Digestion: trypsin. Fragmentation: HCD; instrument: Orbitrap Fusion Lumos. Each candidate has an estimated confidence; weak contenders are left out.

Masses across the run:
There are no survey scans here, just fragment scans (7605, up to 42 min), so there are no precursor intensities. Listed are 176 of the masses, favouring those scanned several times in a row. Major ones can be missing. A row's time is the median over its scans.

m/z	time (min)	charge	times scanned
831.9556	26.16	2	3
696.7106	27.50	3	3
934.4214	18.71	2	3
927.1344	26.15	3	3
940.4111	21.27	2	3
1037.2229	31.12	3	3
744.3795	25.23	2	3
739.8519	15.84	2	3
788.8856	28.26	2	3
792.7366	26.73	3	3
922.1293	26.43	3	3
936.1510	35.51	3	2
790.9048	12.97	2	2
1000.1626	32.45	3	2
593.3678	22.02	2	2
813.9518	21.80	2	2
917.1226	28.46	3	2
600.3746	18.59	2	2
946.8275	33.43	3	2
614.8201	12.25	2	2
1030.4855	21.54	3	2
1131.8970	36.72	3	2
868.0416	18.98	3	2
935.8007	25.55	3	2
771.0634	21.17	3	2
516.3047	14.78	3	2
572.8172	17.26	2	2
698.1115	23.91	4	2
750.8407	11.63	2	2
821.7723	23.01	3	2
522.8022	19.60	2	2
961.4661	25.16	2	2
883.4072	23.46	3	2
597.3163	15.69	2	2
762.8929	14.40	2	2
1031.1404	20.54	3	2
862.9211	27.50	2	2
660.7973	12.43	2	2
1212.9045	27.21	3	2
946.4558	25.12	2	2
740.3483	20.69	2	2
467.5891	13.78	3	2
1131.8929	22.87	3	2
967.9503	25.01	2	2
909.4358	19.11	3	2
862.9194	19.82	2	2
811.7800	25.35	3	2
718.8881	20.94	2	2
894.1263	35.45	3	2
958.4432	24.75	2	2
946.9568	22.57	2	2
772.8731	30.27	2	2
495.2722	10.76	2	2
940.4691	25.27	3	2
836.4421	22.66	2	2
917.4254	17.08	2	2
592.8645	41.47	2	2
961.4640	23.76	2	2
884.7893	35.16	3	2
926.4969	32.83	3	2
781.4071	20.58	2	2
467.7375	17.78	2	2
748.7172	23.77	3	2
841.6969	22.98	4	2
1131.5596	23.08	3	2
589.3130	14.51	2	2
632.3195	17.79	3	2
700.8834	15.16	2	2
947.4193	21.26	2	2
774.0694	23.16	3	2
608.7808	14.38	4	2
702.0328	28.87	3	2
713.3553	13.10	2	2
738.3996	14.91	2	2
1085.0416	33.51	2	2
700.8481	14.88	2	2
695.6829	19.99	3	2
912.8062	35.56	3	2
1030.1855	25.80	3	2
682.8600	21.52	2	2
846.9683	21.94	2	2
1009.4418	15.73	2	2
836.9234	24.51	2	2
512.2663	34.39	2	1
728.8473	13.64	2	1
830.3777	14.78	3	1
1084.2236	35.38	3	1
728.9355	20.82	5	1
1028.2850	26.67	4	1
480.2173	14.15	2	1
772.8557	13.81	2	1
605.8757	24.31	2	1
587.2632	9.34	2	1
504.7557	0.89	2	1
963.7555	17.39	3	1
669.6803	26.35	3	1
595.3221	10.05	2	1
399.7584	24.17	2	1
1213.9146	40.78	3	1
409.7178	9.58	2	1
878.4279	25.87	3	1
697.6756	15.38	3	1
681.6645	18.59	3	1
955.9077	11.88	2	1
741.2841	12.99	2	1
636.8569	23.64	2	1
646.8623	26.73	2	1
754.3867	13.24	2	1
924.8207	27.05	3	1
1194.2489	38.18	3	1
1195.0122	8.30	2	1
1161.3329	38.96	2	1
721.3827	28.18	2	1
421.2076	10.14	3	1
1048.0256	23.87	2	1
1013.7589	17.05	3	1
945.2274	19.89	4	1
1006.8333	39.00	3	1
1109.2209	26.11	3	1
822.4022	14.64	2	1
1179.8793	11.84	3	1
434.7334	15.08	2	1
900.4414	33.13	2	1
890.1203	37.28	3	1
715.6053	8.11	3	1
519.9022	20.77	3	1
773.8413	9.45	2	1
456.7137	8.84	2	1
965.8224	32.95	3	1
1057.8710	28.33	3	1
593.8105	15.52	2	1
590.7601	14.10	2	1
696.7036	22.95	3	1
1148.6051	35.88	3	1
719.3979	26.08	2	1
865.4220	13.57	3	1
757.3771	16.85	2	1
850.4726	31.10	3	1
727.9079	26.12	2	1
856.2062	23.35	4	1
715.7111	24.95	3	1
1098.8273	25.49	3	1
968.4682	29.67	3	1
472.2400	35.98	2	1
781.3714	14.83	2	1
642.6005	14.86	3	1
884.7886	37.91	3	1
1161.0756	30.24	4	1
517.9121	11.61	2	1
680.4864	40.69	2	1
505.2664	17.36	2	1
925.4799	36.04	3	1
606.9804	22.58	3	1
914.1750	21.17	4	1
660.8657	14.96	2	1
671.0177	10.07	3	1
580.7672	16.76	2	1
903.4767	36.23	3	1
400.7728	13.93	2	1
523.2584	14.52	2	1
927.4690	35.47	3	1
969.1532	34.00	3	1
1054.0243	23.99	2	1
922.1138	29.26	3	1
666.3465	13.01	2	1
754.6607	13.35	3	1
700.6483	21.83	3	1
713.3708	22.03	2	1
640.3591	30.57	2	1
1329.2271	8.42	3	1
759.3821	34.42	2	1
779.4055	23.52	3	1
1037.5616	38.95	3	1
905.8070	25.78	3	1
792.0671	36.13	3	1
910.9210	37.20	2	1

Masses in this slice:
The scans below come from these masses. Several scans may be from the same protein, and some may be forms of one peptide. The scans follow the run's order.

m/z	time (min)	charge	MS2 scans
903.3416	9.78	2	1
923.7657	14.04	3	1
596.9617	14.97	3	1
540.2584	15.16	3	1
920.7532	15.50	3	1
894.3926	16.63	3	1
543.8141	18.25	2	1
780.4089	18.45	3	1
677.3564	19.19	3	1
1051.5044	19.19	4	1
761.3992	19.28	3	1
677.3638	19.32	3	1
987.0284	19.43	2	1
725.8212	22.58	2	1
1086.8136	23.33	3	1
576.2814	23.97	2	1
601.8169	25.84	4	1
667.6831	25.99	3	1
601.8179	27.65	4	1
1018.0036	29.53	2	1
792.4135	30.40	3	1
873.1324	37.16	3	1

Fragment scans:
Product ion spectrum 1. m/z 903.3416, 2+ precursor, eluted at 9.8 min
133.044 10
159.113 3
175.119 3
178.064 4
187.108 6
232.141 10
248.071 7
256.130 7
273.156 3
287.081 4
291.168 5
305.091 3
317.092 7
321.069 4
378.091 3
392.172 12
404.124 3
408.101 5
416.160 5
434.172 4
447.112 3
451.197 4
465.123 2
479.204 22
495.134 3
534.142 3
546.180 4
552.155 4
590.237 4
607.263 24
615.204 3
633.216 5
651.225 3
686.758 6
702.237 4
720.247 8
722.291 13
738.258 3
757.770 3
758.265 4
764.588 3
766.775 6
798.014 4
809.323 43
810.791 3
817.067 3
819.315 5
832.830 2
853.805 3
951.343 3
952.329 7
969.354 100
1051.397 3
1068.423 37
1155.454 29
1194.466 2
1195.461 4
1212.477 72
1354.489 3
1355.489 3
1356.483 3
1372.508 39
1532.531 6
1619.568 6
Fragment assignments:
| m/z | ion |
|---|---|
| 175.119 | y1 |
| 232.141 | y2 |
| 392.172 | y3 |
| 479.204 | y4 |
| 607.263 | y5 |
| 722.291 | y6 |
| 809.323 | y7 |
| 969.354 | y8 |
| 1068.423 | y9 |
| 1155.454 | y10 |
| 1212.477 | y11 |
| 1372.508 | y12 |
| 686.758 | y12++ |
| 1532.531 | y13 |
| 766.775 | y13++ |
| 1619.568 | y14 |
| 853.805 | y15++ |
| 187.108 | b2 |
| 434.172 | b4 |
| 651.225 | b6 |
| 738.258 | b7 |
| 590.237 | y5-NH3 |
| 951.343 | y8-H2O |
| 952.329 | y8-NH3 |
| 1051.397 | y9-NH3 |
| 1194.466 | y11-H2O |
| 1354.489 | y12-H2O |
| 1355.489 | y12-NH3 |
| 757.770 | y13-H2O++ |
| 758.265 | y13-NH3++ |
| 256.130 | b3-H2O |
| 416.160 | b4-H2O |
| 633.216 | b6-H2O |
| 720.247 | b7-H2O |
| 819.315 | b8-H2O |
| 159.113 | a2 |
| 248.071 | internal SC(+57.02) |
| 287.081 | internal C(+57.02)GS-H2O |
| 305.091 | internal C(+57.02)GS |
| 321.069 | internal C(+57.02)C(+57.02) |
| 378.091 | internal C(+57.02)C(+57.02)G |
| 408.101 | internal SC(+57.02)C(+57.02) |
| 465.123 | internal SC(+57.02)C(+57.02)G |
| 495.134 | internal SSC(+57.02)C(+57.02) |
| 133.044 | immonium C(cam) |
| 1356.483 | y12-NH3 iso1 |
Ranking:
#1 VSSC(+57.02)C(+57.02)GSVC(+57.02)SDQSC(+57.02)GR (confidence 99%)

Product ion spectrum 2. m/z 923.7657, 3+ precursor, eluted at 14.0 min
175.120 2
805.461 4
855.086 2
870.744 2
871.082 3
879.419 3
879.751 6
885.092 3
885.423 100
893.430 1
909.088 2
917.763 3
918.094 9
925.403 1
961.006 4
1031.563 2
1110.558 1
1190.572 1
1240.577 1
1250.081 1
Fragment assignments:
| m/z | ion |
|---|---|
| 175.120 | y1 |
| 805.461 | y7 |
| 961.006 | y17++ |
| 885.423 | y22+++ |
| 1031.563 | y9-NH3 |
| 1110.558 | y19-NH3++ |
| 1190.572 | y20-NH3++ |
| 917.763 | precursor-H2O+++ |
| 918.094 | precursor-NH3+++ |
Ranking:
#1 DPC(+57.02)C(+57.02)C(+57.02)RPVSC(+57.02)QTTVSRPVTFVSR (confidence 60%)

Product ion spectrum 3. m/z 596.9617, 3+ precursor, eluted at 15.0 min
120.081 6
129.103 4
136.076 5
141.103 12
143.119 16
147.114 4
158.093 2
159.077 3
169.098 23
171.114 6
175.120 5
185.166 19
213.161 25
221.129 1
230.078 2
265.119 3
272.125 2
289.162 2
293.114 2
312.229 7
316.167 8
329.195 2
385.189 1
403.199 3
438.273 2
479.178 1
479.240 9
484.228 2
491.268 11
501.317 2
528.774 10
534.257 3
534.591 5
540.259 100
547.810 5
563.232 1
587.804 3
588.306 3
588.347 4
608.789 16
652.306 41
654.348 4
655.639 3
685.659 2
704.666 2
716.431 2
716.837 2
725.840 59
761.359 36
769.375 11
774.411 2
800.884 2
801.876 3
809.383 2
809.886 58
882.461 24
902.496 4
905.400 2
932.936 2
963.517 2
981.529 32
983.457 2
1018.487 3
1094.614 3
Fragment assignments:
| m/z | ion |
|---|---|
| 175.120 | y1 |
| 329.195 | y3 |
| 479.240 | y9++ |
| 528.774 | y10++ |
| 608.789 | y11++ |
| 652.306 | y12++ |
| 725.840 | y13++ |
| 761.359 | y14++ |
| 809.886 | y15++ |
| 540.259 | y15+++ |
| 171.114 | b2 |
| 158.093 | y1-NH3 |
| 716.837 | y13-H2O++ |
| 800.884 | y15-H2O++ |
| 143.119 | a2 |
| 141.103 | internal PA-CO |
| 159.077 | internal SA |
| 169.098 | internal PA |
| 316.167 | internal PAF |
| 403.199 | internal PAFS |
| 563.232 | internal PAFSC(+57.02) |
| 120.081 | immonium F |
Ranking:
#1 AVPAFSC(+57.02)VSAC(+57.02)GPRPGR (confidence 99%)
Probably co-isolated: VLVLDTDYKK (2+, m/z 597.34): y1 147.114, b2 213.161, b3 312.229, y3 438.273, y5 654.348, y6 769.375, y7 882.461, y8 981.529, y9 1094.614

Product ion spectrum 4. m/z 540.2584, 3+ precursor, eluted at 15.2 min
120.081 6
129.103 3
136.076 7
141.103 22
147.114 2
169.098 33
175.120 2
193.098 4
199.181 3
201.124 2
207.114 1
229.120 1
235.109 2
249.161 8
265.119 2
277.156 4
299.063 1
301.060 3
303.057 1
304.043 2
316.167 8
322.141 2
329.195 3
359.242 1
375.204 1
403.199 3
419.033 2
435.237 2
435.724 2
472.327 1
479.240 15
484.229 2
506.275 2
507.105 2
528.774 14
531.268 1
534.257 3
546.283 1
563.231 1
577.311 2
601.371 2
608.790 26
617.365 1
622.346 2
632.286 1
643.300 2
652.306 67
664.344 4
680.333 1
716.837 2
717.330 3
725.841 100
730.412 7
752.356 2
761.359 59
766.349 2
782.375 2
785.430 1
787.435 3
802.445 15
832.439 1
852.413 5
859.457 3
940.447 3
Relative to scan 3, this peptide measures about 170.11 Da lighter. Recurring here: scan 3's y1, y3, y9++, y10++, y11++, y12++, y13++ and y14++.
Fragment assignments:
| m/z | ion |
|---|---|
| 175.120 | y1 |
| 329.195 | y3 |
| 435.724 | y8++ |
| 479.240 | y9++ |
| 528.774 | y10++ |
| 608.790 | y11++ |
| 652.306 | y12++ |
| 725.841 | y13++ |
| 484.229 | y13+++ |
| 761.359 | y14++ |
| 169.098 | b2 |
| 316.167 | b3 |
| 403.199 | b4 |
| 563.231 | b5 |
| 622.346 | y6-NH3 |
| 782.375 | y7-NH3 |
| 940.447 | y9-NH3 |
| 643.300 | y12-H2O++ |
| 716.837 | y13-H2O++ |
| 717.330 | y13-NH3++ |
| 752.356 | y14-H2O++ |
| 141.103 | a2 |
| 375.204 | a4 |
| 534.257 | precursor-H2O+++ |
| 207.114 | internal FS-CO |
| 235.109 | internal FS |
| 120.081 | immonium F |
Ranking:
#1 PAFSC(+57.02)VSAC(+57.02)GPRPGR (confidence 99%)

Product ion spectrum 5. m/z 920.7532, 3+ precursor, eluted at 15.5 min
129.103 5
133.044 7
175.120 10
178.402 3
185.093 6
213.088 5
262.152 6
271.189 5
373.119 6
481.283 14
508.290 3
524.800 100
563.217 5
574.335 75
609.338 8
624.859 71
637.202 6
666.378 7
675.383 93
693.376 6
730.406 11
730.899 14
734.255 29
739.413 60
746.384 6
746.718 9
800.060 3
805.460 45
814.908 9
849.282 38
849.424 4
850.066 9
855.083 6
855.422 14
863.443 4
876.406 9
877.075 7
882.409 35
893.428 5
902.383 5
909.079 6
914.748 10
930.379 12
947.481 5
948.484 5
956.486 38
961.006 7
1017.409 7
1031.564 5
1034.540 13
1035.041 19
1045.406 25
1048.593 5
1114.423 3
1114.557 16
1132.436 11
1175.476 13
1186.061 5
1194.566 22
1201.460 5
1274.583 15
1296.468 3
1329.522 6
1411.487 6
Fragment assignments:
| m/z | ion |
|---|---|
| 175.120 | y1 |
| 262.152 | y2 |
| 508.290 | y4 |
| 609.338 | y5 |
| 805.460 | y7 |
| 481.283 | y8++ |
| 1048.593 | y9 |
| 524.800 | y9++ |
| 574.335 | y10++ |
| 624.859 | y11++ |
| 675.383 | y12++ |
| 739.413 | y13++ |
| 814.908 | y14++ |
| 956.486 | y17++ |
| 1034.540 | y18++ |
| 1114.557 | y19++ |
| 1194.566 | y20++ |
| 1274.583 | y21++ |
| 882.409 | y22+++ |
| 213.088 | b2 |
| 373.119 | b3 |
| 849.282 | b6 |
| 1045.406 | b8 |
| 1132.436 | b9 |
| 1411.487 | b11 |
| 1031.564 | y9-NH3 |
| 666.378 | y12-H2O++ |
| 730.406 | y13-H2O++ |
| 730.899 | y13-NH3++ |
| 849.424 | y15-H2O++ |
| 947.481 | y17-H2O++ |
| 1186.061 | y20-NH3++ |
| 1114.423 | b9-H2O |
| 185.093 | a2 |
| 1017.409 | a8 |
| 914.748 | precursor-H2O+++ |
| 563.217 | internal PVSC(+47.98)Q |
| 637.202 | internal C(+57.02)C(+57.02)C(+57.02)R |
| 734.255 | internal PC(+57.02)C(+57.02)C(+57.02)R |
| 133.044 | immonium C(cam) |
| 1035.041 | y18++ iso1 |
Ranking:
#1 DPC(+57.02)C(+57.02)C(+57.02)RPVSC(+47.98)QTTVSRPVTFVSR (confidence 90%)

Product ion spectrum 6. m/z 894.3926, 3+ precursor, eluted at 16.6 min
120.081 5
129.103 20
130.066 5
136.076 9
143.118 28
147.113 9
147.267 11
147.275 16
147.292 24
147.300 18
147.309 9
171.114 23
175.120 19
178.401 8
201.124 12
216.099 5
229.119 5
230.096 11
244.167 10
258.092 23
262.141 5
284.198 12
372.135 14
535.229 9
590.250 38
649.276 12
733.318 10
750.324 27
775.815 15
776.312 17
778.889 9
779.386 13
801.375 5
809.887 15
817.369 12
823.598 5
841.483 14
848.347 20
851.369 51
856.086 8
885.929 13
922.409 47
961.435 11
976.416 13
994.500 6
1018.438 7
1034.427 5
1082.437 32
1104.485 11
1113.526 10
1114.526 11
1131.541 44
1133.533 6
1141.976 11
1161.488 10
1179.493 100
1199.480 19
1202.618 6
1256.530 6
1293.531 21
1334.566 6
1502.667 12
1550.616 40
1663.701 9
Fragment assignments:
| m/z | ion |
|---|---|
| 175.120 | y1 |
| 535.229 | y4 |
| 649.276 | y5 |
| 750.324 | y6 |
| 851.369 | y7 |
| 922.409 | y8 |
| 1082.437 | y9 |
| 1179.493 | y10 |
| 590.250 | y10++ |
| 1293.531 | y11 |
| 1550.616 | y13 |
| 775.815 | y13++ |
| 1663.701 | y14 |
| 976.416 | y16++ |
| 1141.976 | y19++ |
| 1199.480 | y20++ |
| 171.114 | b2 |
| 284.198 | b3 |
| 1131.541 | b10 |
| 1502.667 | b13 |
| 1161.488 | y10-H2O |
| 1113.526 | b10-H2O |
| 1114.526 | b10-NH3 |
| 143.118 | a2 |
| 201.124 | internal LD-CO |
| 216.099 | internal TN |
| 229.119 | internal LD |
| 230.096 | internal PC(+57.02)-CO |
| 258.092 | internal PC(+57.02) |
| 372.135 | internal PC(+57.02)N |
| 776.312 | y13++ iso1 |
Ranking:
#1 GLLDSEDC(+57.02)KLPC(+57.02)NPC(+57.02)ATTNAC(+57.02)ER (confidence 99%)

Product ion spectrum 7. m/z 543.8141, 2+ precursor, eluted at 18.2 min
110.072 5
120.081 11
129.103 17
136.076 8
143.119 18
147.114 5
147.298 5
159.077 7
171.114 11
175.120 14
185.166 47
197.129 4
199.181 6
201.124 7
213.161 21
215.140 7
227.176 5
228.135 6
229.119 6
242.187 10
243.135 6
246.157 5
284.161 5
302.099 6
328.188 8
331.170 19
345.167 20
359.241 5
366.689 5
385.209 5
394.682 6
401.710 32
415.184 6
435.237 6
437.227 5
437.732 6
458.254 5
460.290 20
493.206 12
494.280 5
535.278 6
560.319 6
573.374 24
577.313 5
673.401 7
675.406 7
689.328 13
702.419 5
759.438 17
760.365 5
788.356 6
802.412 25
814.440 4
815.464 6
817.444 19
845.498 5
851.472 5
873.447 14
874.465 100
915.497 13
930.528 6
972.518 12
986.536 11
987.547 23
Fragment assignments:
| m/z | ion |
|---|---|
| 175.120 | y1 |
| 359.241 | y3 |
| 460.290 | y4 |
| 573.374 | y5 |
| 702.419 | y6 |
| 385.209 | b4 |
Ranking:
#1 ALEAEITALR (confidence 90%)

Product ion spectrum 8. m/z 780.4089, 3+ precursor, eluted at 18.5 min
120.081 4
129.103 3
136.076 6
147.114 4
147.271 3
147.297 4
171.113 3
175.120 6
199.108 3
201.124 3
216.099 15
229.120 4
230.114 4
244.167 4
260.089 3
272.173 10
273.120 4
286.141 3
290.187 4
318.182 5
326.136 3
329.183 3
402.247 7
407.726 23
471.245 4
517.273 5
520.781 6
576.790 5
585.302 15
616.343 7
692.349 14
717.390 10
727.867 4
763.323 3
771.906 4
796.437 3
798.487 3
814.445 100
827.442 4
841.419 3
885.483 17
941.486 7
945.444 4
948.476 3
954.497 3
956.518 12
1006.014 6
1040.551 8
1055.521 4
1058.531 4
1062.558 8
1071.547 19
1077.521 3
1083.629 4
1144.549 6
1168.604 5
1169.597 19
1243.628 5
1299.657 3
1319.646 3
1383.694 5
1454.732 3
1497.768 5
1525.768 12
Fragment assignments:
| m/z | ion |
|---|---|
| 175.120 | y1 |
| 402.247 | y3 |
| 517.273 | y4 |
| 616.343 | y5 |
| 717.390 | y6 |
| 814.445 | y7 |
| 407.726 | y7++ |
| 885.483 | y8 |
| 956.518 | y9 |
| 1071.547 | y10 |
| 1299.657 | y12 |
| 1006.014 | y18++ |
| 1062.558 | y19++ |
| 216.099 | b2 |
| 329.183 | b3 |
| 827.442 | b7 |
| 941.486 | b8 |
| 471.245 | b8++ |
| 1040.551 | b9 |
| 520.781 | b9++ |
| 1169.597 | b10 |
| 585.302 | b10++ |
| 1383.694 | b12 |
| 692.349 | b12++ |
| 1454.732 | b13 |
| 727.867 | b13++ |
| 1525.768 | b14 |
| 796.437 | y7-H2O |
| 576.790 | b10-NH3++ |
| 1497.768 | a14 |
| 171.113 | internal LG |
| 199.108 | internal PT |
| 201.124 | internal TV |
| 229.120 | internal VE |
| 286.141 | internal VDA |
Ranking:
#1 SQLGD(+57.02)RLNVEVDAAPTVDLNR (confidence 70%)

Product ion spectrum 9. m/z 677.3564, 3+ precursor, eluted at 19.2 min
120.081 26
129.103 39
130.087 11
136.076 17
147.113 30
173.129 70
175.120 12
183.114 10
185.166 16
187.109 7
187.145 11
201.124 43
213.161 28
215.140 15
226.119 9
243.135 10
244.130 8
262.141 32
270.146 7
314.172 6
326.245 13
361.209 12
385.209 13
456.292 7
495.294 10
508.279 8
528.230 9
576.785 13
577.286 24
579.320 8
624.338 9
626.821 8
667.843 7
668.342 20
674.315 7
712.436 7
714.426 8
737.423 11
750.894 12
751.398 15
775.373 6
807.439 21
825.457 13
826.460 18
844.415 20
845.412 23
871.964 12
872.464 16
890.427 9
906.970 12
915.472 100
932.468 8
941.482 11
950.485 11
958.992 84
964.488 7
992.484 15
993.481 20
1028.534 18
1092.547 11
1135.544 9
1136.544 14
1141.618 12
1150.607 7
Fragment assignments:
| m/z | ion |
|---|---|
| 147.113 | y1 |
| 495.294 | y4 |
| 624.338 | y5 |
| 737.423 | y6 |
| 1150.607 | y9 |
| 750.894 | y12++ |
| 807.439 | y13++ |
| 871.964 | y14++ |
| 915.472 | y15++ |
| 958.992 | y16++ |
| 201.124 | b2 |
| 129.103 | y1-H2O |
| 130.087 | y1-NH3 |
| 906.970 | y15-NH3++ |
| 950.485 | y16-NH3++ |
| 183.114 | b2-H2O |
| 270.146 | b3-H2O |
| 173.129 | a2 |
| 185.166 | internal VL-CO |
| 213.161 | internal VL |
| 215.140 | internal EL-CO |
| 243.135 | internal EL |
| 136.076 | immonium Y |
| 751.398 | y12++ iso1 |
| 872.464 | y14++ iso1 |
Ranking:
#1 LSSELNHVQE(+57.02)VLEGYKK (confidence 65%)
#2 LSSELNH(+57.02)VQEVLEGYKK (confidence 5%)
Too few site-determining ions to place the modification firmly.

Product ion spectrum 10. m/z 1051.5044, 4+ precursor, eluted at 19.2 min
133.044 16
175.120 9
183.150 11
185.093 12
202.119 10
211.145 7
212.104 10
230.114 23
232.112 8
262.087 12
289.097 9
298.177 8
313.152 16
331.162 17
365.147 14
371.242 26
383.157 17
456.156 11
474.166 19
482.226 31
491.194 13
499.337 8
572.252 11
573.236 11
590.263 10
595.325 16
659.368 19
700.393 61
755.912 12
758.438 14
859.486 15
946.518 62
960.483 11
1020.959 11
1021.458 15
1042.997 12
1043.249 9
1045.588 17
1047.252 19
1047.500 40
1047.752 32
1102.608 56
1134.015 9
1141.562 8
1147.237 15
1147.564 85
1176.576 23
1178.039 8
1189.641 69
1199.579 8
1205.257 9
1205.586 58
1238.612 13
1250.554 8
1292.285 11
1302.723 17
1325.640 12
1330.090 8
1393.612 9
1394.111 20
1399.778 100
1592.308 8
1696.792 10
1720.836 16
Fragment assignments:
| m/z | ion |
|---|---|
| 175.120 | y1 |
| 371.242 | y3 |
| 499.337 | y4 |
| 659.368 | y5 |
| 758.438 | y6 |
| 859.486 | y7 |
| 946.518 | y8 |
| 1045.588 | y9 |
| 1102.608 | y10 |
| 1189.641 | y11 |
| 595.325 | y11++ |
| 1302.723 | y12 |
| 1399.778 | y13 |
| 700.393 | y13++ |
| 1147.237 | y31+++ |
| 1205.257 | y33+++ |
| 230.114 | b2 |
| 331.162 | b3 |
| 491.194 | b4 |
| 590.263 | b5 |
| 755.912 | y14-NH3++ |
| 212.104 | b2-H2O |
| 313.152 | b3-H2O |
| 474.166 | b4-NH3 |
| 572.252 | b5-H2O |
| 573.236 | b5-NH3 |
| 1134.015 | b20-H2O++ |
| 1178.039 | b21-NH3++ |
| 1393.612 | b25-H2O++ |
| 1394.111 | b25-NH3++ |
| 202.119 | a2 |
| 1047.252 | precursor-NH3++++ |
| 183.150 | internal PL-CO |
| 185.093 | internal SP |
| 211.145 | internal PL |
| 262.087 | internal TC(+57.02) |
| 289.097 | internal C(+57.02)Q |
| 298.177 | internal PLS |
| 133.044 | immonium C(cam) |
| 1047.500 | precursor-NH3++++ iso1 |
| 1047.752 | precursor-NH3++++ iso2 |
Ranking:
#1 QTTC(+57.02)VSSPC(+57.02)STTC(+57.02)SRPLTFISSGC(+57.02)QPLSGVSTVC(+57.02)KPVR (confidence 90%)

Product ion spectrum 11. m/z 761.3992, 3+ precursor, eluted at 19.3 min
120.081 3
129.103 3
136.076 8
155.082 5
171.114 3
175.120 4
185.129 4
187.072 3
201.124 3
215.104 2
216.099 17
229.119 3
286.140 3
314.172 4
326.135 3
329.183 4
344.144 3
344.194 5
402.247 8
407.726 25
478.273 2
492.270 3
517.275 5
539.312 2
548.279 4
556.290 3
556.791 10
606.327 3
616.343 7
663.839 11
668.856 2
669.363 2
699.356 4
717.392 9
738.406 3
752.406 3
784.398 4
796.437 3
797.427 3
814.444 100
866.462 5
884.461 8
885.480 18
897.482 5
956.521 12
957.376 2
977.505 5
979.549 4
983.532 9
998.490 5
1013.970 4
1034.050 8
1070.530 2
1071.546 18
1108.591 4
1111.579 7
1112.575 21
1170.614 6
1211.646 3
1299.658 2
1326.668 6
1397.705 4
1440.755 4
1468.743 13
Fragment assignments:
| m/z | ion |
|---|---|
| 175.120 | y1 |
| 402.247 | y3 |
| 517.275 | y4 |
| 616.343 | y5 |
| 717.392 | y6 |
| 814.444 | y7 |
| 407.726 | y7++ |
| 885.480 | y8 |
| 956.521 | y9 |
| 1071.546 | y10 |
| 1170.614 | y11 |
| 1299.658 | y12 |
| 977.505 | y18++ |
| 1034.050 | y19++ |
| 216.099 | b2 |
| 329.183 | b3 |
| 884.461 | b8 |
| 983.532 | b9 |
| 492.270 | b9++ |
| 1112.575 | b10 |
| 556.791 | b10++ |
| 1211.646 | b11 |
| 606.327 | b11++ |
| 1326.668 | b12 |
| 663.839 | b12++ |
| 1397.705 | b13 |
| 699.356 | b13++ |
| 1468.743 | b14 |
| 796.437 | y7-H2O |
| 752.406 | b7-H2O |
| 548.279 | b10-NH3++ |
| 1440.755 | a14 |
| 171.114 | internal LG |
| 187.072 | internal DA |
| 201.124 | internal TV |
| 215.104 | internal VD |
| 229.119 | internal VE |
| 286.140 | internal LGD |
| 326.135 | internal EVD-H2O |
| 344.144 | internal EVD |
Ranking:
#1 SQLGDRLNVEVDAAPTVDLNR (confidence 99%)

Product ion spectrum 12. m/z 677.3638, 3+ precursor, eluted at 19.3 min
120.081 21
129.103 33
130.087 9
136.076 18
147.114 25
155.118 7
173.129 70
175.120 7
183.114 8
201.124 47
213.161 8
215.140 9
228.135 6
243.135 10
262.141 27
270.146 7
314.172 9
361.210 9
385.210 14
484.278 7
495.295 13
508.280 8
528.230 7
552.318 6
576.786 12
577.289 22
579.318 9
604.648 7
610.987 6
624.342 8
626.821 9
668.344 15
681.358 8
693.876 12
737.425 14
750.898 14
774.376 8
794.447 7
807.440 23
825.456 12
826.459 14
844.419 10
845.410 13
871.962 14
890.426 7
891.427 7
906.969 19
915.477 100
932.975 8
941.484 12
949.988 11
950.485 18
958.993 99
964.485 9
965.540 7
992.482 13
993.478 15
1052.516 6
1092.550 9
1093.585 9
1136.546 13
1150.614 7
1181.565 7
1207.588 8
Fragment assignments:
| m/z | ion |
|---|---|
| 147.114 | y1 |
| 495.295 | y4 |
| 624.342 | y5 |
| 737.425 | y6 |
| 965.540 | y8 |
| 1093.585 | y9 |
| 693.876 | y11++ |
| 750.898 | y12++ |
| 807.440 | y13++ |
| 871.962 | y14++ |
| 915.477 | y15++ |
| 958.993 | y16++ |
| 201.124 | b2 |
| 129.103 | y1-H2O |
| 130.087 | y1-NH3 |
| 906.969 | y15-NH3++ |
| 949.988 | y16-H2O++ |
| 950.485 | y16-NH3++ |
| 183.114 | b2-H2O |
| 270.146 | b3-H2O |
| 173.129 | a2 |
| 213.161 | internal VL |
| 215.140 | internal EL-CO |
| 228.135 | internal LN |
| 243.135 | internal EL |
| 136.076 | immonium Y |
Ranking:
#1 LSSELNH(+57.02)VQEVLEGYKK (confidence 50%)
#2 LSSELNHVQEVLEGYK(+57.02)K (confidence 10%)
#3 LSSELNHVQE(+57.02)VLEGYKK (confidence 5%)
Too few site-determining ions to place the modification firmly.

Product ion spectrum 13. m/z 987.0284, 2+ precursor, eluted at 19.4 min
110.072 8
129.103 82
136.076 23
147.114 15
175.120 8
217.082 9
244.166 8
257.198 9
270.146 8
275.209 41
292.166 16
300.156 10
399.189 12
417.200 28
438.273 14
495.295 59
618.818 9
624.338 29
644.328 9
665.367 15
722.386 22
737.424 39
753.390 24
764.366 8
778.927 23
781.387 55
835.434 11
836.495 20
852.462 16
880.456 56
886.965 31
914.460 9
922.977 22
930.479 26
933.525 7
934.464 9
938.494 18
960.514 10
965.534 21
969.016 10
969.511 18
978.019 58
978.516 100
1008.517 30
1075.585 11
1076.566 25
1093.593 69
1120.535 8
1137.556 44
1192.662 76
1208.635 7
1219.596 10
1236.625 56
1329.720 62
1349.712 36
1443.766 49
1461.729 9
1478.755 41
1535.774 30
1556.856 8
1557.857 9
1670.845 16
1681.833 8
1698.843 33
Fragment assignments:
| m/z | ion |
|---|---|
| 147.114 | y1 |
| 275.209 | y2 |
| 438.273 | y3 |
| 495.295 | y4 |
| 624.338 | y5 |
| 737.424 | y6 |
| 836.495 | y7 |
| 965.534 | y8 |
| 1093.593 | y9 |
| 1192.662 | y10 |
| 1329.720 | y11 |
| 665.367 | y11++ |
| 1443.766 | y12 |
| 722.386 | y12++ |
| 1556.856 | y13 |
| 778.927 | y13++ |
| 886.965 | y15++ |
| 930.479 | y16++ |
| 417.200 | b4 |
| 644.328 | b6 |
| 781.387 | b7 |
| 880.456 | b8 |
| 1008.517 | b9 |
| 1137.556 | b10 |
| 1236.625 | b11 |
| 618.818 | b11++ |
| 1349.712 | b12 |
| 1478.755 | b13 |
| 1535.774 | b14 |
| 1698.843 | b15 |
| 129.103 | y1-H2O |
| 257.198 | y2-H2O |
| 1075.585 | y9-H2O |
| 1076.566 | y9-NH3 |
| 270.146 | b3-H2O |
| 399.189 | b4-H2O |
| 764.366 | b7-NH3 |
| 1120.535 | b10-NH3 |
| 1219.596 | b11-NH3 |
| 1461.729 | b13-NH3 |
| 753.390 | a7 |
| 852.462 | a8 |
| 1208.635 | a11 |
| 1670.845 | a15 |
| 978.019 | precursor-H2O++ |
| 978.516 | precursor-NH3++ |
| 217.082 | internal SE |
| 292.166 | internal YK |
| 300.156 | internal LEG |
| 110.072 | immonium H |
| 136.076 | immonium Y |
| 1557.857 | y13 iso1 |
Ranking:
#1 LSSELNHVQEVLEGYKK (confidence 99%)

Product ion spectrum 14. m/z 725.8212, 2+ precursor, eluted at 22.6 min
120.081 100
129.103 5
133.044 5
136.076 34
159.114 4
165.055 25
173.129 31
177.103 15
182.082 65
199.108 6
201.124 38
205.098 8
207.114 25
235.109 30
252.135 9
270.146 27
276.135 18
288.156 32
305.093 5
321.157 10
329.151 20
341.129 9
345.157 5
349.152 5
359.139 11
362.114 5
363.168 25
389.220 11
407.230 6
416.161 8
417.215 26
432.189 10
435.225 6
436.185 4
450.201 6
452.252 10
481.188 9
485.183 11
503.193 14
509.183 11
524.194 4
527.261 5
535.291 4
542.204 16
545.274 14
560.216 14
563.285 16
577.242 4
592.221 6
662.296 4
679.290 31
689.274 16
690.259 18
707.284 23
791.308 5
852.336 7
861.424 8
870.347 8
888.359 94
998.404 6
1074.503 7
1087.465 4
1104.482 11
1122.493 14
Fragment assignments:
| m/z | ion |
|---|---|
| 182.082 | y1 |
| 329.151 | y2 |
| 690.259 | y6 |
| 791.308 | y7 |
| 888.359 | y8 |
| 201.124 | b2 |
| 288.156 | b3 |
| 435.225 | b4 |
| 563.285 | b5 |
| 1122.493 | b11 |
| 870.347 | y8-H2O |
| 998.404 | y9-H2O |
| 270.146 | b3-H2O |
| 417.215 | b4-H2O |
| 545.274 | b5-H2O |
| 1104.482 | b11-H2O |
| 173.129 | a2 |
| 407.230 | a4 |
| 535.291 | a5 |
| 177.103 | internal GF-CO |
| 199.108 | internal PT |
| 205.098 | internal GF |
| 207.114 | internal SF-CO |
| 235.109 | internal SF |
| 276.135 | internal FQ |
| 305.093 | internal C(+57.02)GS |
| 341.129 | internal PTC(+57.02)-H2O |
| 345.157 | internal SFQ-H2O |
| 349.152 | internal GSGF |
| 359.139 | internal PTC(+57.02) |
| 362.114 | internal C(+57.02)GSG |
| 363.168 | internal SFQ |
| 416.161 | internal PTC(+57.02)G |
| 503.193 | internal PTC(+57.02)GS |
| 560.216 | internal PTC(+57.02)GSG |
| 120.081 | immonium F |
| 133.044 | immonium C(cam) |
| 136.076 | immonium Y |
Ranking:
#1 SLSFQPTC(+57.02)GSGFY (confidence 99%)

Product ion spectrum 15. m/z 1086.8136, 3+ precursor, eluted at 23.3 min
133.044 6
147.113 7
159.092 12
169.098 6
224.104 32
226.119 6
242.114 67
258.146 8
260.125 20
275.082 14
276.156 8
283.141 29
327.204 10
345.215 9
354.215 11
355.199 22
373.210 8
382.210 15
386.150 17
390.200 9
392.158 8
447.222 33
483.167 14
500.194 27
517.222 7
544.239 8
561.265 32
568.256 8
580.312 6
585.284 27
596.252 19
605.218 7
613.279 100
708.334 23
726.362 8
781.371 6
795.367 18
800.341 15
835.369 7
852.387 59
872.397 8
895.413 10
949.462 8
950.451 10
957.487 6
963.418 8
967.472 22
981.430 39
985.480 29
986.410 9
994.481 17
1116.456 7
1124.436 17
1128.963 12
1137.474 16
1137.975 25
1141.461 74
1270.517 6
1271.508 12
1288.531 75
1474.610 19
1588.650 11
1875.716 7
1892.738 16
Fragment assignments:
| m/z | ion |
|---|---|
| 147.113 | y1 |
| 276.156 | y2 |
| 390.200 | y3 |
| 447.222 | y4 |
| 561.265 | y5 |
| 708.334 | y6 |
| 795.367 | y7 |
| 852.387 | y8 |
| 981.430 | y9 |
| 1141.461 | y10 |
| 1288.531 | y11 |
| 1474.610 | y12 |
| 1588.650 | y13 |
| 1892.738 | y16 |
| 1137.474 | y20++ |
| 260.125 | b3 |
| 373.210 | b4 |
| 872.397 | b9 |
| 985.480 | b10 |
| 258.146 | y2-H2O |
| 544.239 | y5-NH3 |
| 835.369 | y8-NH3 |
| 963.418 | y9-H2O |
| 1124.436 | y10-NH3 |
| 1270.517 | y11-H2O |
| 1271.508 | y11-NH3 |
| 1875.716 | y16-NH3 |
| 1128.963 | y20-NH3++ |
| 242.114 | b3-H2O |
| 355.199 | b4-H2O |
| 580.312 | b7-H2O |
| 967.472 | b10-H2O |
| 345.215 | a4 |
| 957.487 | a10 |
| 169.098 | internal PA |
| 226.119 | internal PGA |
| 275.082 | internal C(+57.02)N |
| 283.141 | internal PAN |
| 382.210 | internal PANV |
| 386.150 | internal PGAC(+57.02) |
| 500.194 | internal PGAC(+57.02)N |
| 613.279 | internal PGAC(+57.02)NI |
| 133.044 | immonium C(cam) |
| 159.092 | immonium W |
| 1137.975 | y20++ iso1 |
Ranking:
#1 GTTLPGAC(+57.02)NIPANVGSC(+57.02)NWFC(+57.02)EGSFNGNEK (confidence 99%)

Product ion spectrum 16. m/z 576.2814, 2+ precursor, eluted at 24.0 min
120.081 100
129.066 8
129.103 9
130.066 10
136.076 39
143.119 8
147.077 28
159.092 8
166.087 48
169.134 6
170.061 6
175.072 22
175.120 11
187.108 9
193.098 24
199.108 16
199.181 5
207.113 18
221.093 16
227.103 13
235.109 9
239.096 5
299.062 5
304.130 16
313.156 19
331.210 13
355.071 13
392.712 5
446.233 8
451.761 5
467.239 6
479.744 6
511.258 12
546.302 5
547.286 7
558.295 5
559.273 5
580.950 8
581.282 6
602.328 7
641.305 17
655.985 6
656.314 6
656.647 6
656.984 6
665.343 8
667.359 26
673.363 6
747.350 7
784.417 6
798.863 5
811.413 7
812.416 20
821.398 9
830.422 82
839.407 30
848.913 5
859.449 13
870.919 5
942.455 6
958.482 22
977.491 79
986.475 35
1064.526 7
Fragment assignments:
| m/z | ion |
|---|---|
| 166.087 | y1 |
| 313.156 | y2 |
| 511.258 | y4 |
| 667.359 | y5 |
| 830.422 | y6 |
| 977.491 | y7 |
| 1064.526 | y8 |
| 175.072 | b2 |
| 641.305 | b5 |
| 839.407 | b7 |
| 986.475 | b8 |
| 812.416 | y6-H2O |
| 304.130 | b3-H2O |
| 821.398 | b7-H2O |
| 147.077 | a2 |
| 811.413 | a7 |
| 958.482 | a8 |
| 199.108 | internal PT |
| 207.113 | internal SF-CO |
| 235.109 | internal SF |
| 467.239 | internal FYR |
| 120.081 | immonium F |
| 136.076 | immonium Y |
Ranking:
#1 SSFYRPTFF (confidence 99%)

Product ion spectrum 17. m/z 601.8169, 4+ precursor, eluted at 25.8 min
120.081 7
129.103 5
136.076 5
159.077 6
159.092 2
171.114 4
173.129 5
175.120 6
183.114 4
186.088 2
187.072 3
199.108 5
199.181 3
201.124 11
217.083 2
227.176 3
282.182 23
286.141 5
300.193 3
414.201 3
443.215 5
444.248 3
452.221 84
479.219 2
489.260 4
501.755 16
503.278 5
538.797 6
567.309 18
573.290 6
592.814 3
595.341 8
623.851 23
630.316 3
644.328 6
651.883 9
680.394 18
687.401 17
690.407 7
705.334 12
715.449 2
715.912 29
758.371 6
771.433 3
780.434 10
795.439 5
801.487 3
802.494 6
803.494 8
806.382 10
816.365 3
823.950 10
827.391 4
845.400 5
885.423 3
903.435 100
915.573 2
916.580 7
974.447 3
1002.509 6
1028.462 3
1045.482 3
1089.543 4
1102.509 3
Fragment assignments:
| m/z | ion |
|---|---|
| 175.120 | y1 |
| 503.278 | y7++ |
| 567.309 | y8++ |
| 623.851 | y9++ |
| 680.394 | y10++ |
| 715.912 | y11++ |
| 780.434 | y12++ |
| 823.950 | y13++ |
| 444.248 | b4 |
| 573.290 | b5 |
| 644.328 | b6 |
| 758.371 | b7 |
| 845.400 | b8 |
| 974.447 | b9 |
| 1045.482 | b10 |
| 771.433 | y12-H2O++ |
| 199.108 | b2-NH3 |
| 827.391 | b8-H2O |
| 414.201 | b8-H2O++ |
| 1028.462 | b10-NH3 |
| 120.081 | immonium F |
Ranking:
#1 KSDLEANSEALIQE(+57.02)IDFLRR (confidence 40%)
#2 KSDLEANSEALIQEID(+57.02)FLRR (confidence 35%)
Too few site-determining ions to place the modification firmly.

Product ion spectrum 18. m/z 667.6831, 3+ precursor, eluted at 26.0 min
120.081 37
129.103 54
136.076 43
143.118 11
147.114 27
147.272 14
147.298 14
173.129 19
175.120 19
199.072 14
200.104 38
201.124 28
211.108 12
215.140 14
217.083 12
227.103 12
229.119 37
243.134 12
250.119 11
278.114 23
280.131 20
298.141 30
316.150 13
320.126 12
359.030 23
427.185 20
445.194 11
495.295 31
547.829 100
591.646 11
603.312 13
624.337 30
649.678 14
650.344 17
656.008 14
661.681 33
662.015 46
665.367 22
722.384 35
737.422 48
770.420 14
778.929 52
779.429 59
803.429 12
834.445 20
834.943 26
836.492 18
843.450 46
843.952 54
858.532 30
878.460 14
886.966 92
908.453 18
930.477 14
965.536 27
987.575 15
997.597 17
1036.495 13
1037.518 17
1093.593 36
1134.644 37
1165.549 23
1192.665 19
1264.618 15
Against scan 13, the neutral mass is about 27.99 Da heavier. The peaks in common include that scan's y8, y9, y10, y11++, y12++, y13++, y15++ and y16++. Shifted by that mass: that scan's b4 to 445.194, b8 to 908.453, b10 to 1165.549, b11 to 1264.618.
Fragment assignments:
| m/z | ion |
|---|---|
| 147.114 | y1 |
| 495.295 | y4 |
| 624.337 | y5 |
| 737.422 | y6 |
| 836.492 | y7 |
| 965.536 | y8 |
| 1093.593 | y9 |
| 1192.665 | y10 |
| 665.367 | y11++ |
| 722.384 | y12++ |
| 778.929 | y13++ |
| 843.450 | y14++ |
| 886.966 | y15++ |
| 591.646 | y15+++ |
| 930.477 | y16++ |
| 229.119 | b2 |
| 316.150 | b3 |
| 445.194 | b4 |
| 908.453 | b8 |
| 1165.549 | b10 |
| 1264.618 | b11 |
| 129.103 | y1-H2O |
| 770.420 | y13-NH3++ |
| 834.445 | y14-H2O++ |
| 834.943 | y14-NH3++ |
| 878.460 | y15-NH3++ |
| 211.108 | b2-H2O |
| 298.141 | b3-H2O |
| 427.185 | b4-H2O |
| 201.124 | a2 |
| 661.681 | precursor-H2O+++ |
| 662.015 | precursor-NH3+++ |
| 199.072 | internal SE-H2O |
| 215.140 | internal EL-CO |
| 217.083 | internal SE |
| 243.134 | internal EL |
| 136.076 | immonium Y |
| 779.429 | y13++ iso1 |
| 843.952 | y14++ iso1 |
Ranking:
#1 (+27.99)-LSSELNHVQEVLEGYKK (confidence 70%)
#2 LS(+27.99)SELNHVQEVLEGYKK (confidence 10%)
Too few site-determining ions to place the modification firmly.

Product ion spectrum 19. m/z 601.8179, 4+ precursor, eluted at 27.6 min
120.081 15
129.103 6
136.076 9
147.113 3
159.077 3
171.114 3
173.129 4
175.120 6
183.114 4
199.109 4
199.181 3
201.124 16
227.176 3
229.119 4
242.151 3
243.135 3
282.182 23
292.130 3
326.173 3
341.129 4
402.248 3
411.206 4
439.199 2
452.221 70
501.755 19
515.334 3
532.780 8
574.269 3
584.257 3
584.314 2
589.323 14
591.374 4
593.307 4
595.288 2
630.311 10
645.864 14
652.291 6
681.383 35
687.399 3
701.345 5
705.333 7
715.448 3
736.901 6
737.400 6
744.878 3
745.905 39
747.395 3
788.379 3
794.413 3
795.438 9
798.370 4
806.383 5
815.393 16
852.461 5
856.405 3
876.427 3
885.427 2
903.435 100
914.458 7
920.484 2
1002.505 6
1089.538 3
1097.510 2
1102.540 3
Fragment assignments:
| m/z | ion |
|---|---|
| 175.120 | y1 |
| 591.374 | y4 |
| 532.780 | y8++ |
| 589.323 | y9++ |
| 645.864 | y10++ |
| 681.383 | y11++ |
| 745.905 | y12++ |
| 795.438 | y13++ |
| 852.461 | y14++ |
| 630.311 | b5 |
| 701.345 | b6 |
| 815.393 | b7 |
| 914.458 | b8 |
| 736.901 | y12-H2O++ |
| 199.109 | b2-NH3 |
| 798.370 | b7-NH3 |
| 1097.510 | b10-NH3 |
| 120.081 | immonium F |
| 737.400 | y12-H2O++ iso1 |
Ranking:
#1 KSDLE(+57.02)ANVEALIQETDFLRR (confidence 35%)
#2 KSD(+57.02)LEANVEALIQETDFLRR (confidence 35%)
Too few site-determining ions to place the modification firmly.

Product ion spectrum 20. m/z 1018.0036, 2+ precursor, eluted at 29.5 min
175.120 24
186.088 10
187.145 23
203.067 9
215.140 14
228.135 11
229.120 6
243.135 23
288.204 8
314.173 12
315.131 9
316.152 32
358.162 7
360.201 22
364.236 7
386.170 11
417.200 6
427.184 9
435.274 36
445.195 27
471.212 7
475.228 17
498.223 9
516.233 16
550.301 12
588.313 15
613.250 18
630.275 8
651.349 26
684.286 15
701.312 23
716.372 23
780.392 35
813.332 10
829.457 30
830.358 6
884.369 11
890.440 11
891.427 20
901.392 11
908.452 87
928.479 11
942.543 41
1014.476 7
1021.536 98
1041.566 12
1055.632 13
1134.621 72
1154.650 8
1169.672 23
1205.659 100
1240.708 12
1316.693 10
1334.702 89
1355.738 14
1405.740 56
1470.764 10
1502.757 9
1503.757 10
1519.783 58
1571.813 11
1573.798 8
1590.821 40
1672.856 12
Fragment assignments:
| m/z | ion |
|---|---|
| 175.120 | y1 |
| 288.204 | y2 |
| 435.274 | y3 |
| 550.301 | y4 |
| 651.349 | y5 |
| 780.392 | y6 |
| 908.452 | y7 |
| 1021.536 | y8 |
| 1134.621 | y9 |
| 1205.659 | y10 |
| 1334.702 | y11 |
| 1405.740 | y12 |
| 1519.783 | y13 |
| 1590.821 | y14 |
| 203.067 | b2 |
| 316.152 | b3 |
| 445.195 | b4 |
| 516.233 | b5 |
| 630.275 | b6 |
| 701.312 | b7 |
| 830.358 | b8 |
| 901.392 | b9 |
| 1014.476 | b10 |
| 890.440 | y7-H2O |
| 891.427 | y7-NH3 |
| 1316.693 | y11-H2O |
| 1502.757 | y13-NH3 |
| 1573.798 | y14-NH3 |
| 427.184 | b4-H2O |
| 498.223 | b5-H2O |
| 613.250 | b6-NH3 |
| 684.286 | b7-NH3 |
| 813.332 | b8-NH3 |
| 884.369 | b9-NH3 |
| 417.200 | a4 |
| 186.088 | internal AN |
| 215.140 | internal LE-CO |
| 229.120 | internal DL |
| 243.135 | internal LE |
| 314.173 | internal LEA |
| 315.131 | internal EAN |
| 358.162 | internal DLE |
| 386.170 | internal EANA |
| 1503.757 | y13-NH3 iso1 |
Ranking:
#1 SDLEANAEALIQETDFLR (confidence 75%)

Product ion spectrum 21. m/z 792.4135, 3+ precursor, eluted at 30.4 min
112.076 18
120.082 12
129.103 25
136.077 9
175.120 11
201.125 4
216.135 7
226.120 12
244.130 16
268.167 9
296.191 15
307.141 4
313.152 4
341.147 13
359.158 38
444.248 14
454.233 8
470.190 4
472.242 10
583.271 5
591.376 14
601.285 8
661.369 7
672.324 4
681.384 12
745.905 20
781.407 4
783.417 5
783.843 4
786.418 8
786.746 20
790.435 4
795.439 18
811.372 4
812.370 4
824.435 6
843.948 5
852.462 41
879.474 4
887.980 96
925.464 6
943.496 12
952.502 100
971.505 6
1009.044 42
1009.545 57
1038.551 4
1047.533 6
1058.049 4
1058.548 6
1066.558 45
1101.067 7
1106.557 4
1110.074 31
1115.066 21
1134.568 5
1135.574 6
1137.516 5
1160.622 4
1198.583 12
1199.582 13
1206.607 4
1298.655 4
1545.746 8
Fragment assignments:
| m/z | ion |
|---|---|
| 175.120 | y1 |
| 591.376 | y4 |
| 296.191 | y4++ |
| 681.384 | y11++ |
| 745.905 | y12++ |
| 795.439 | y13++ |
| 852.462 | y14++ |
| 887.980 | y15++ |
| 952.502 | y16++ |
| 1009.044 | y17++ |
| 1066.558 | y18++ |
| 1110.074 | y19++ |
| 244.130 | b2 |
| 359.158 | b3 |
| 472.242 | b4 |
| 601.285 | b5 |
| 672.324 | b6 |
| 1101.067 | b19++ |
| 1047.533 | y8-NH3 |
| 1160.622 | y9-NH3 |
| 843.948 | y14-NH3++ |
| 879.474 | y15-NH3++ |
| 943.496 | y16-H2O++ |
| 1058.049 | y18-NH3++ |
| 226.120 | b2-H2O |
| 341.147 | b3-H2O |
| 454.233 | b4-H2O |
| 583.271 | b5-H2O |
| 129.103 | a1 |
| 216.135 | a2 |
| 444.248 | a4 |
| 786.418 | precursor-H2O+++ |
| 786.746 | precursor-NH3+++ |
| 120.082 | immonium F |
| 1009.545 | y17++ iso1 |
| 1058.548 | y18-NH3++ iso1 |
Ranking:
#1 K(+27.99)SDLEANVEALIQETDFLRR (confidence 75%)
#2 (+27.99)-KSDLEANVEALIQETDFLRR (confidence 15%)
Too few site-determining ions to place the modification firmly.

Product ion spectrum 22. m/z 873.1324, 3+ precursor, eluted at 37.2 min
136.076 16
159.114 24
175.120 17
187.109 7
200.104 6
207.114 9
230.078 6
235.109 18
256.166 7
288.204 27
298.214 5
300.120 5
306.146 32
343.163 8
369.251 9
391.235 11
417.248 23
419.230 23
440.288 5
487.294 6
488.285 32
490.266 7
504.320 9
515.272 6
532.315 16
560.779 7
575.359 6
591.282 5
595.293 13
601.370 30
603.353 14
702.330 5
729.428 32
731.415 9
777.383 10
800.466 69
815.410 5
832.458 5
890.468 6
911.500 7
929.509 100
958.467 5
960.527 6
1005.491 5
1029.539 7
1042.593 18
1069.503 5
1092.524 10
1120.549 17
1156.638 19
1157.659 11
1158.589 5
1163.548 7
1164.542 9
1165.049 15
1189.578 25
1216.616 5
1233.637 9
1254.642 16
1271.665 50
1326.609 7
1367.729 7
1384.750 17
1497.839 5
Fragment assignments:
| m/z | ion |
|---|---|
| 175.120 | y1 |
| 288.204 | y2 |
| 417.248 | y3 |
| 488.285 | y4 |
| 601.370 | y5 |
| 729.428 | y6 |
| 800.466 | y7 |
| 929.509 | y8 |
| 1042.593 | y9 |
| 1156.638 | y10 |
| 1271.665 | y11 |
| 1384.750 | y12 |
| 1497.839 | y13 |
| 235.109 | b2 |
| 306.146 | b3 |
| 419.230 | b4 |
| 532.315 | b5 |
| 603.353 | b6 |
| 731.415 | b7 |
| 832.458 | b8 |
| 960.527 | b9 |
| 1120.549 | b10 |
| 1233.637 | b11 |
| 911.500 | y8-H2O |
| 1254.642 | y11-NH3 |
| 1367.729 | y12-NH3 |
| 1216.616 | b11-NH3 |
| 207.114 | a2 |
| 391.235 | a4 |
| 504.320 | a5 |
| 575.359 | a6 |
| 200.104 | internal AQ |
| 230.078 | internal DN |
| 256.166 | internal AAL |
| 298.214 | internal ALL |
| 343.163 | internal IDN |
| 369.251 | internal AALL |
| 136.076 | immonium Y |
Ranking:
#1 YAALLAQTQC(+57.02)LIDNLEAQLAEIR (confidence 99%)

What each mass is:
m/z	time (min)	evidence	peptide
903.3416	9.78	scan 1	VSSC(+57.02)C(+57.02)GSVC(+57.02)SDQSC(+57.02)GR
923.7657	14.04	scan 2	DPC(+57.02)C(+57.02)C(+57.02)RPVSC(+57.02)QTTVSRPVTFVSR (uncertain)
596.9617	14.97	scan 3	AVPAFSC(+57.02)VSAC(+57.02)GPRPGR
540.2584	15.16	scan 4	PAFSC(+57.02)VSAC(+57.02)GPRPGR
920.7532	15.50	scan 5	DPC(+57.02)C(+57.02)C(+57.02)RPVSC(+47.98)QTTVSRPVTFVSR
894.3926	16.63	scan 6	GLLDSEDC(+57.02)KLPC(+57.02)NPC(+57.02)ATTNAC(+57.02)ER
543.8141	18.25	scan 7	ALEAEITALR
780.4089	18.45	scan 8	SQLGD(+57.02)RLNVEVDAAPTVDLNR (uncertain)
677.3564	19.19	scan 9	LSSELNHVQE(+57.02)VLEGYKK (uncertain)
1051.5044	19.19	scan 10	QTTC(+57.02)VSSPC(+57.02)STTC(+57.02)SRPLTFISSGC(+57.02)QPLSGVSTVC(+57.02)KPVR
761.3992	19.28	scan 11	SQLGDRLNVEVDAAPTVDLNR
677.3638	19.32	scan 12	LSSELNH(+57.02)VQEVLEGYKK (uncertain)
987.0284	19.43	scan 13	LSSELNHVQEVLEGYKK
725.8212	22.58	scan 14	SLSFQPTC(+57.02)GSGFY
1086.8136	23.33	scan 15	GTTLPGAC(+57.02)NIPANVGSC(+57.02)NWFC(+57.02)EGSFNGNEK
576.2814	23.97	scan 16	SSFYRPTFF
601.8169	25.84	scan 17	KSDLEANSEALIQE(+57.02)IDFLRR (only a guess)
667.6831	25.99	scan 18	(+27.99)-LSSELNHVQEVLEGYKK (uncertain)
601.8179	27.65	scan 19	KSDLE(+57.02)ANVEALIQETDFLRR (only a guess)
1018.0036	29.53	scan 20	SDLEANAEALIQETDFLR (uncertain)
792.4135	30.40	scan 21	K(+27.99)SDLEANVEALIQETDFLRR (site uncertain)
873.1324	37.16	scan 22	YAALLAQTQC(+57.02)LIDNLEAQLAEIR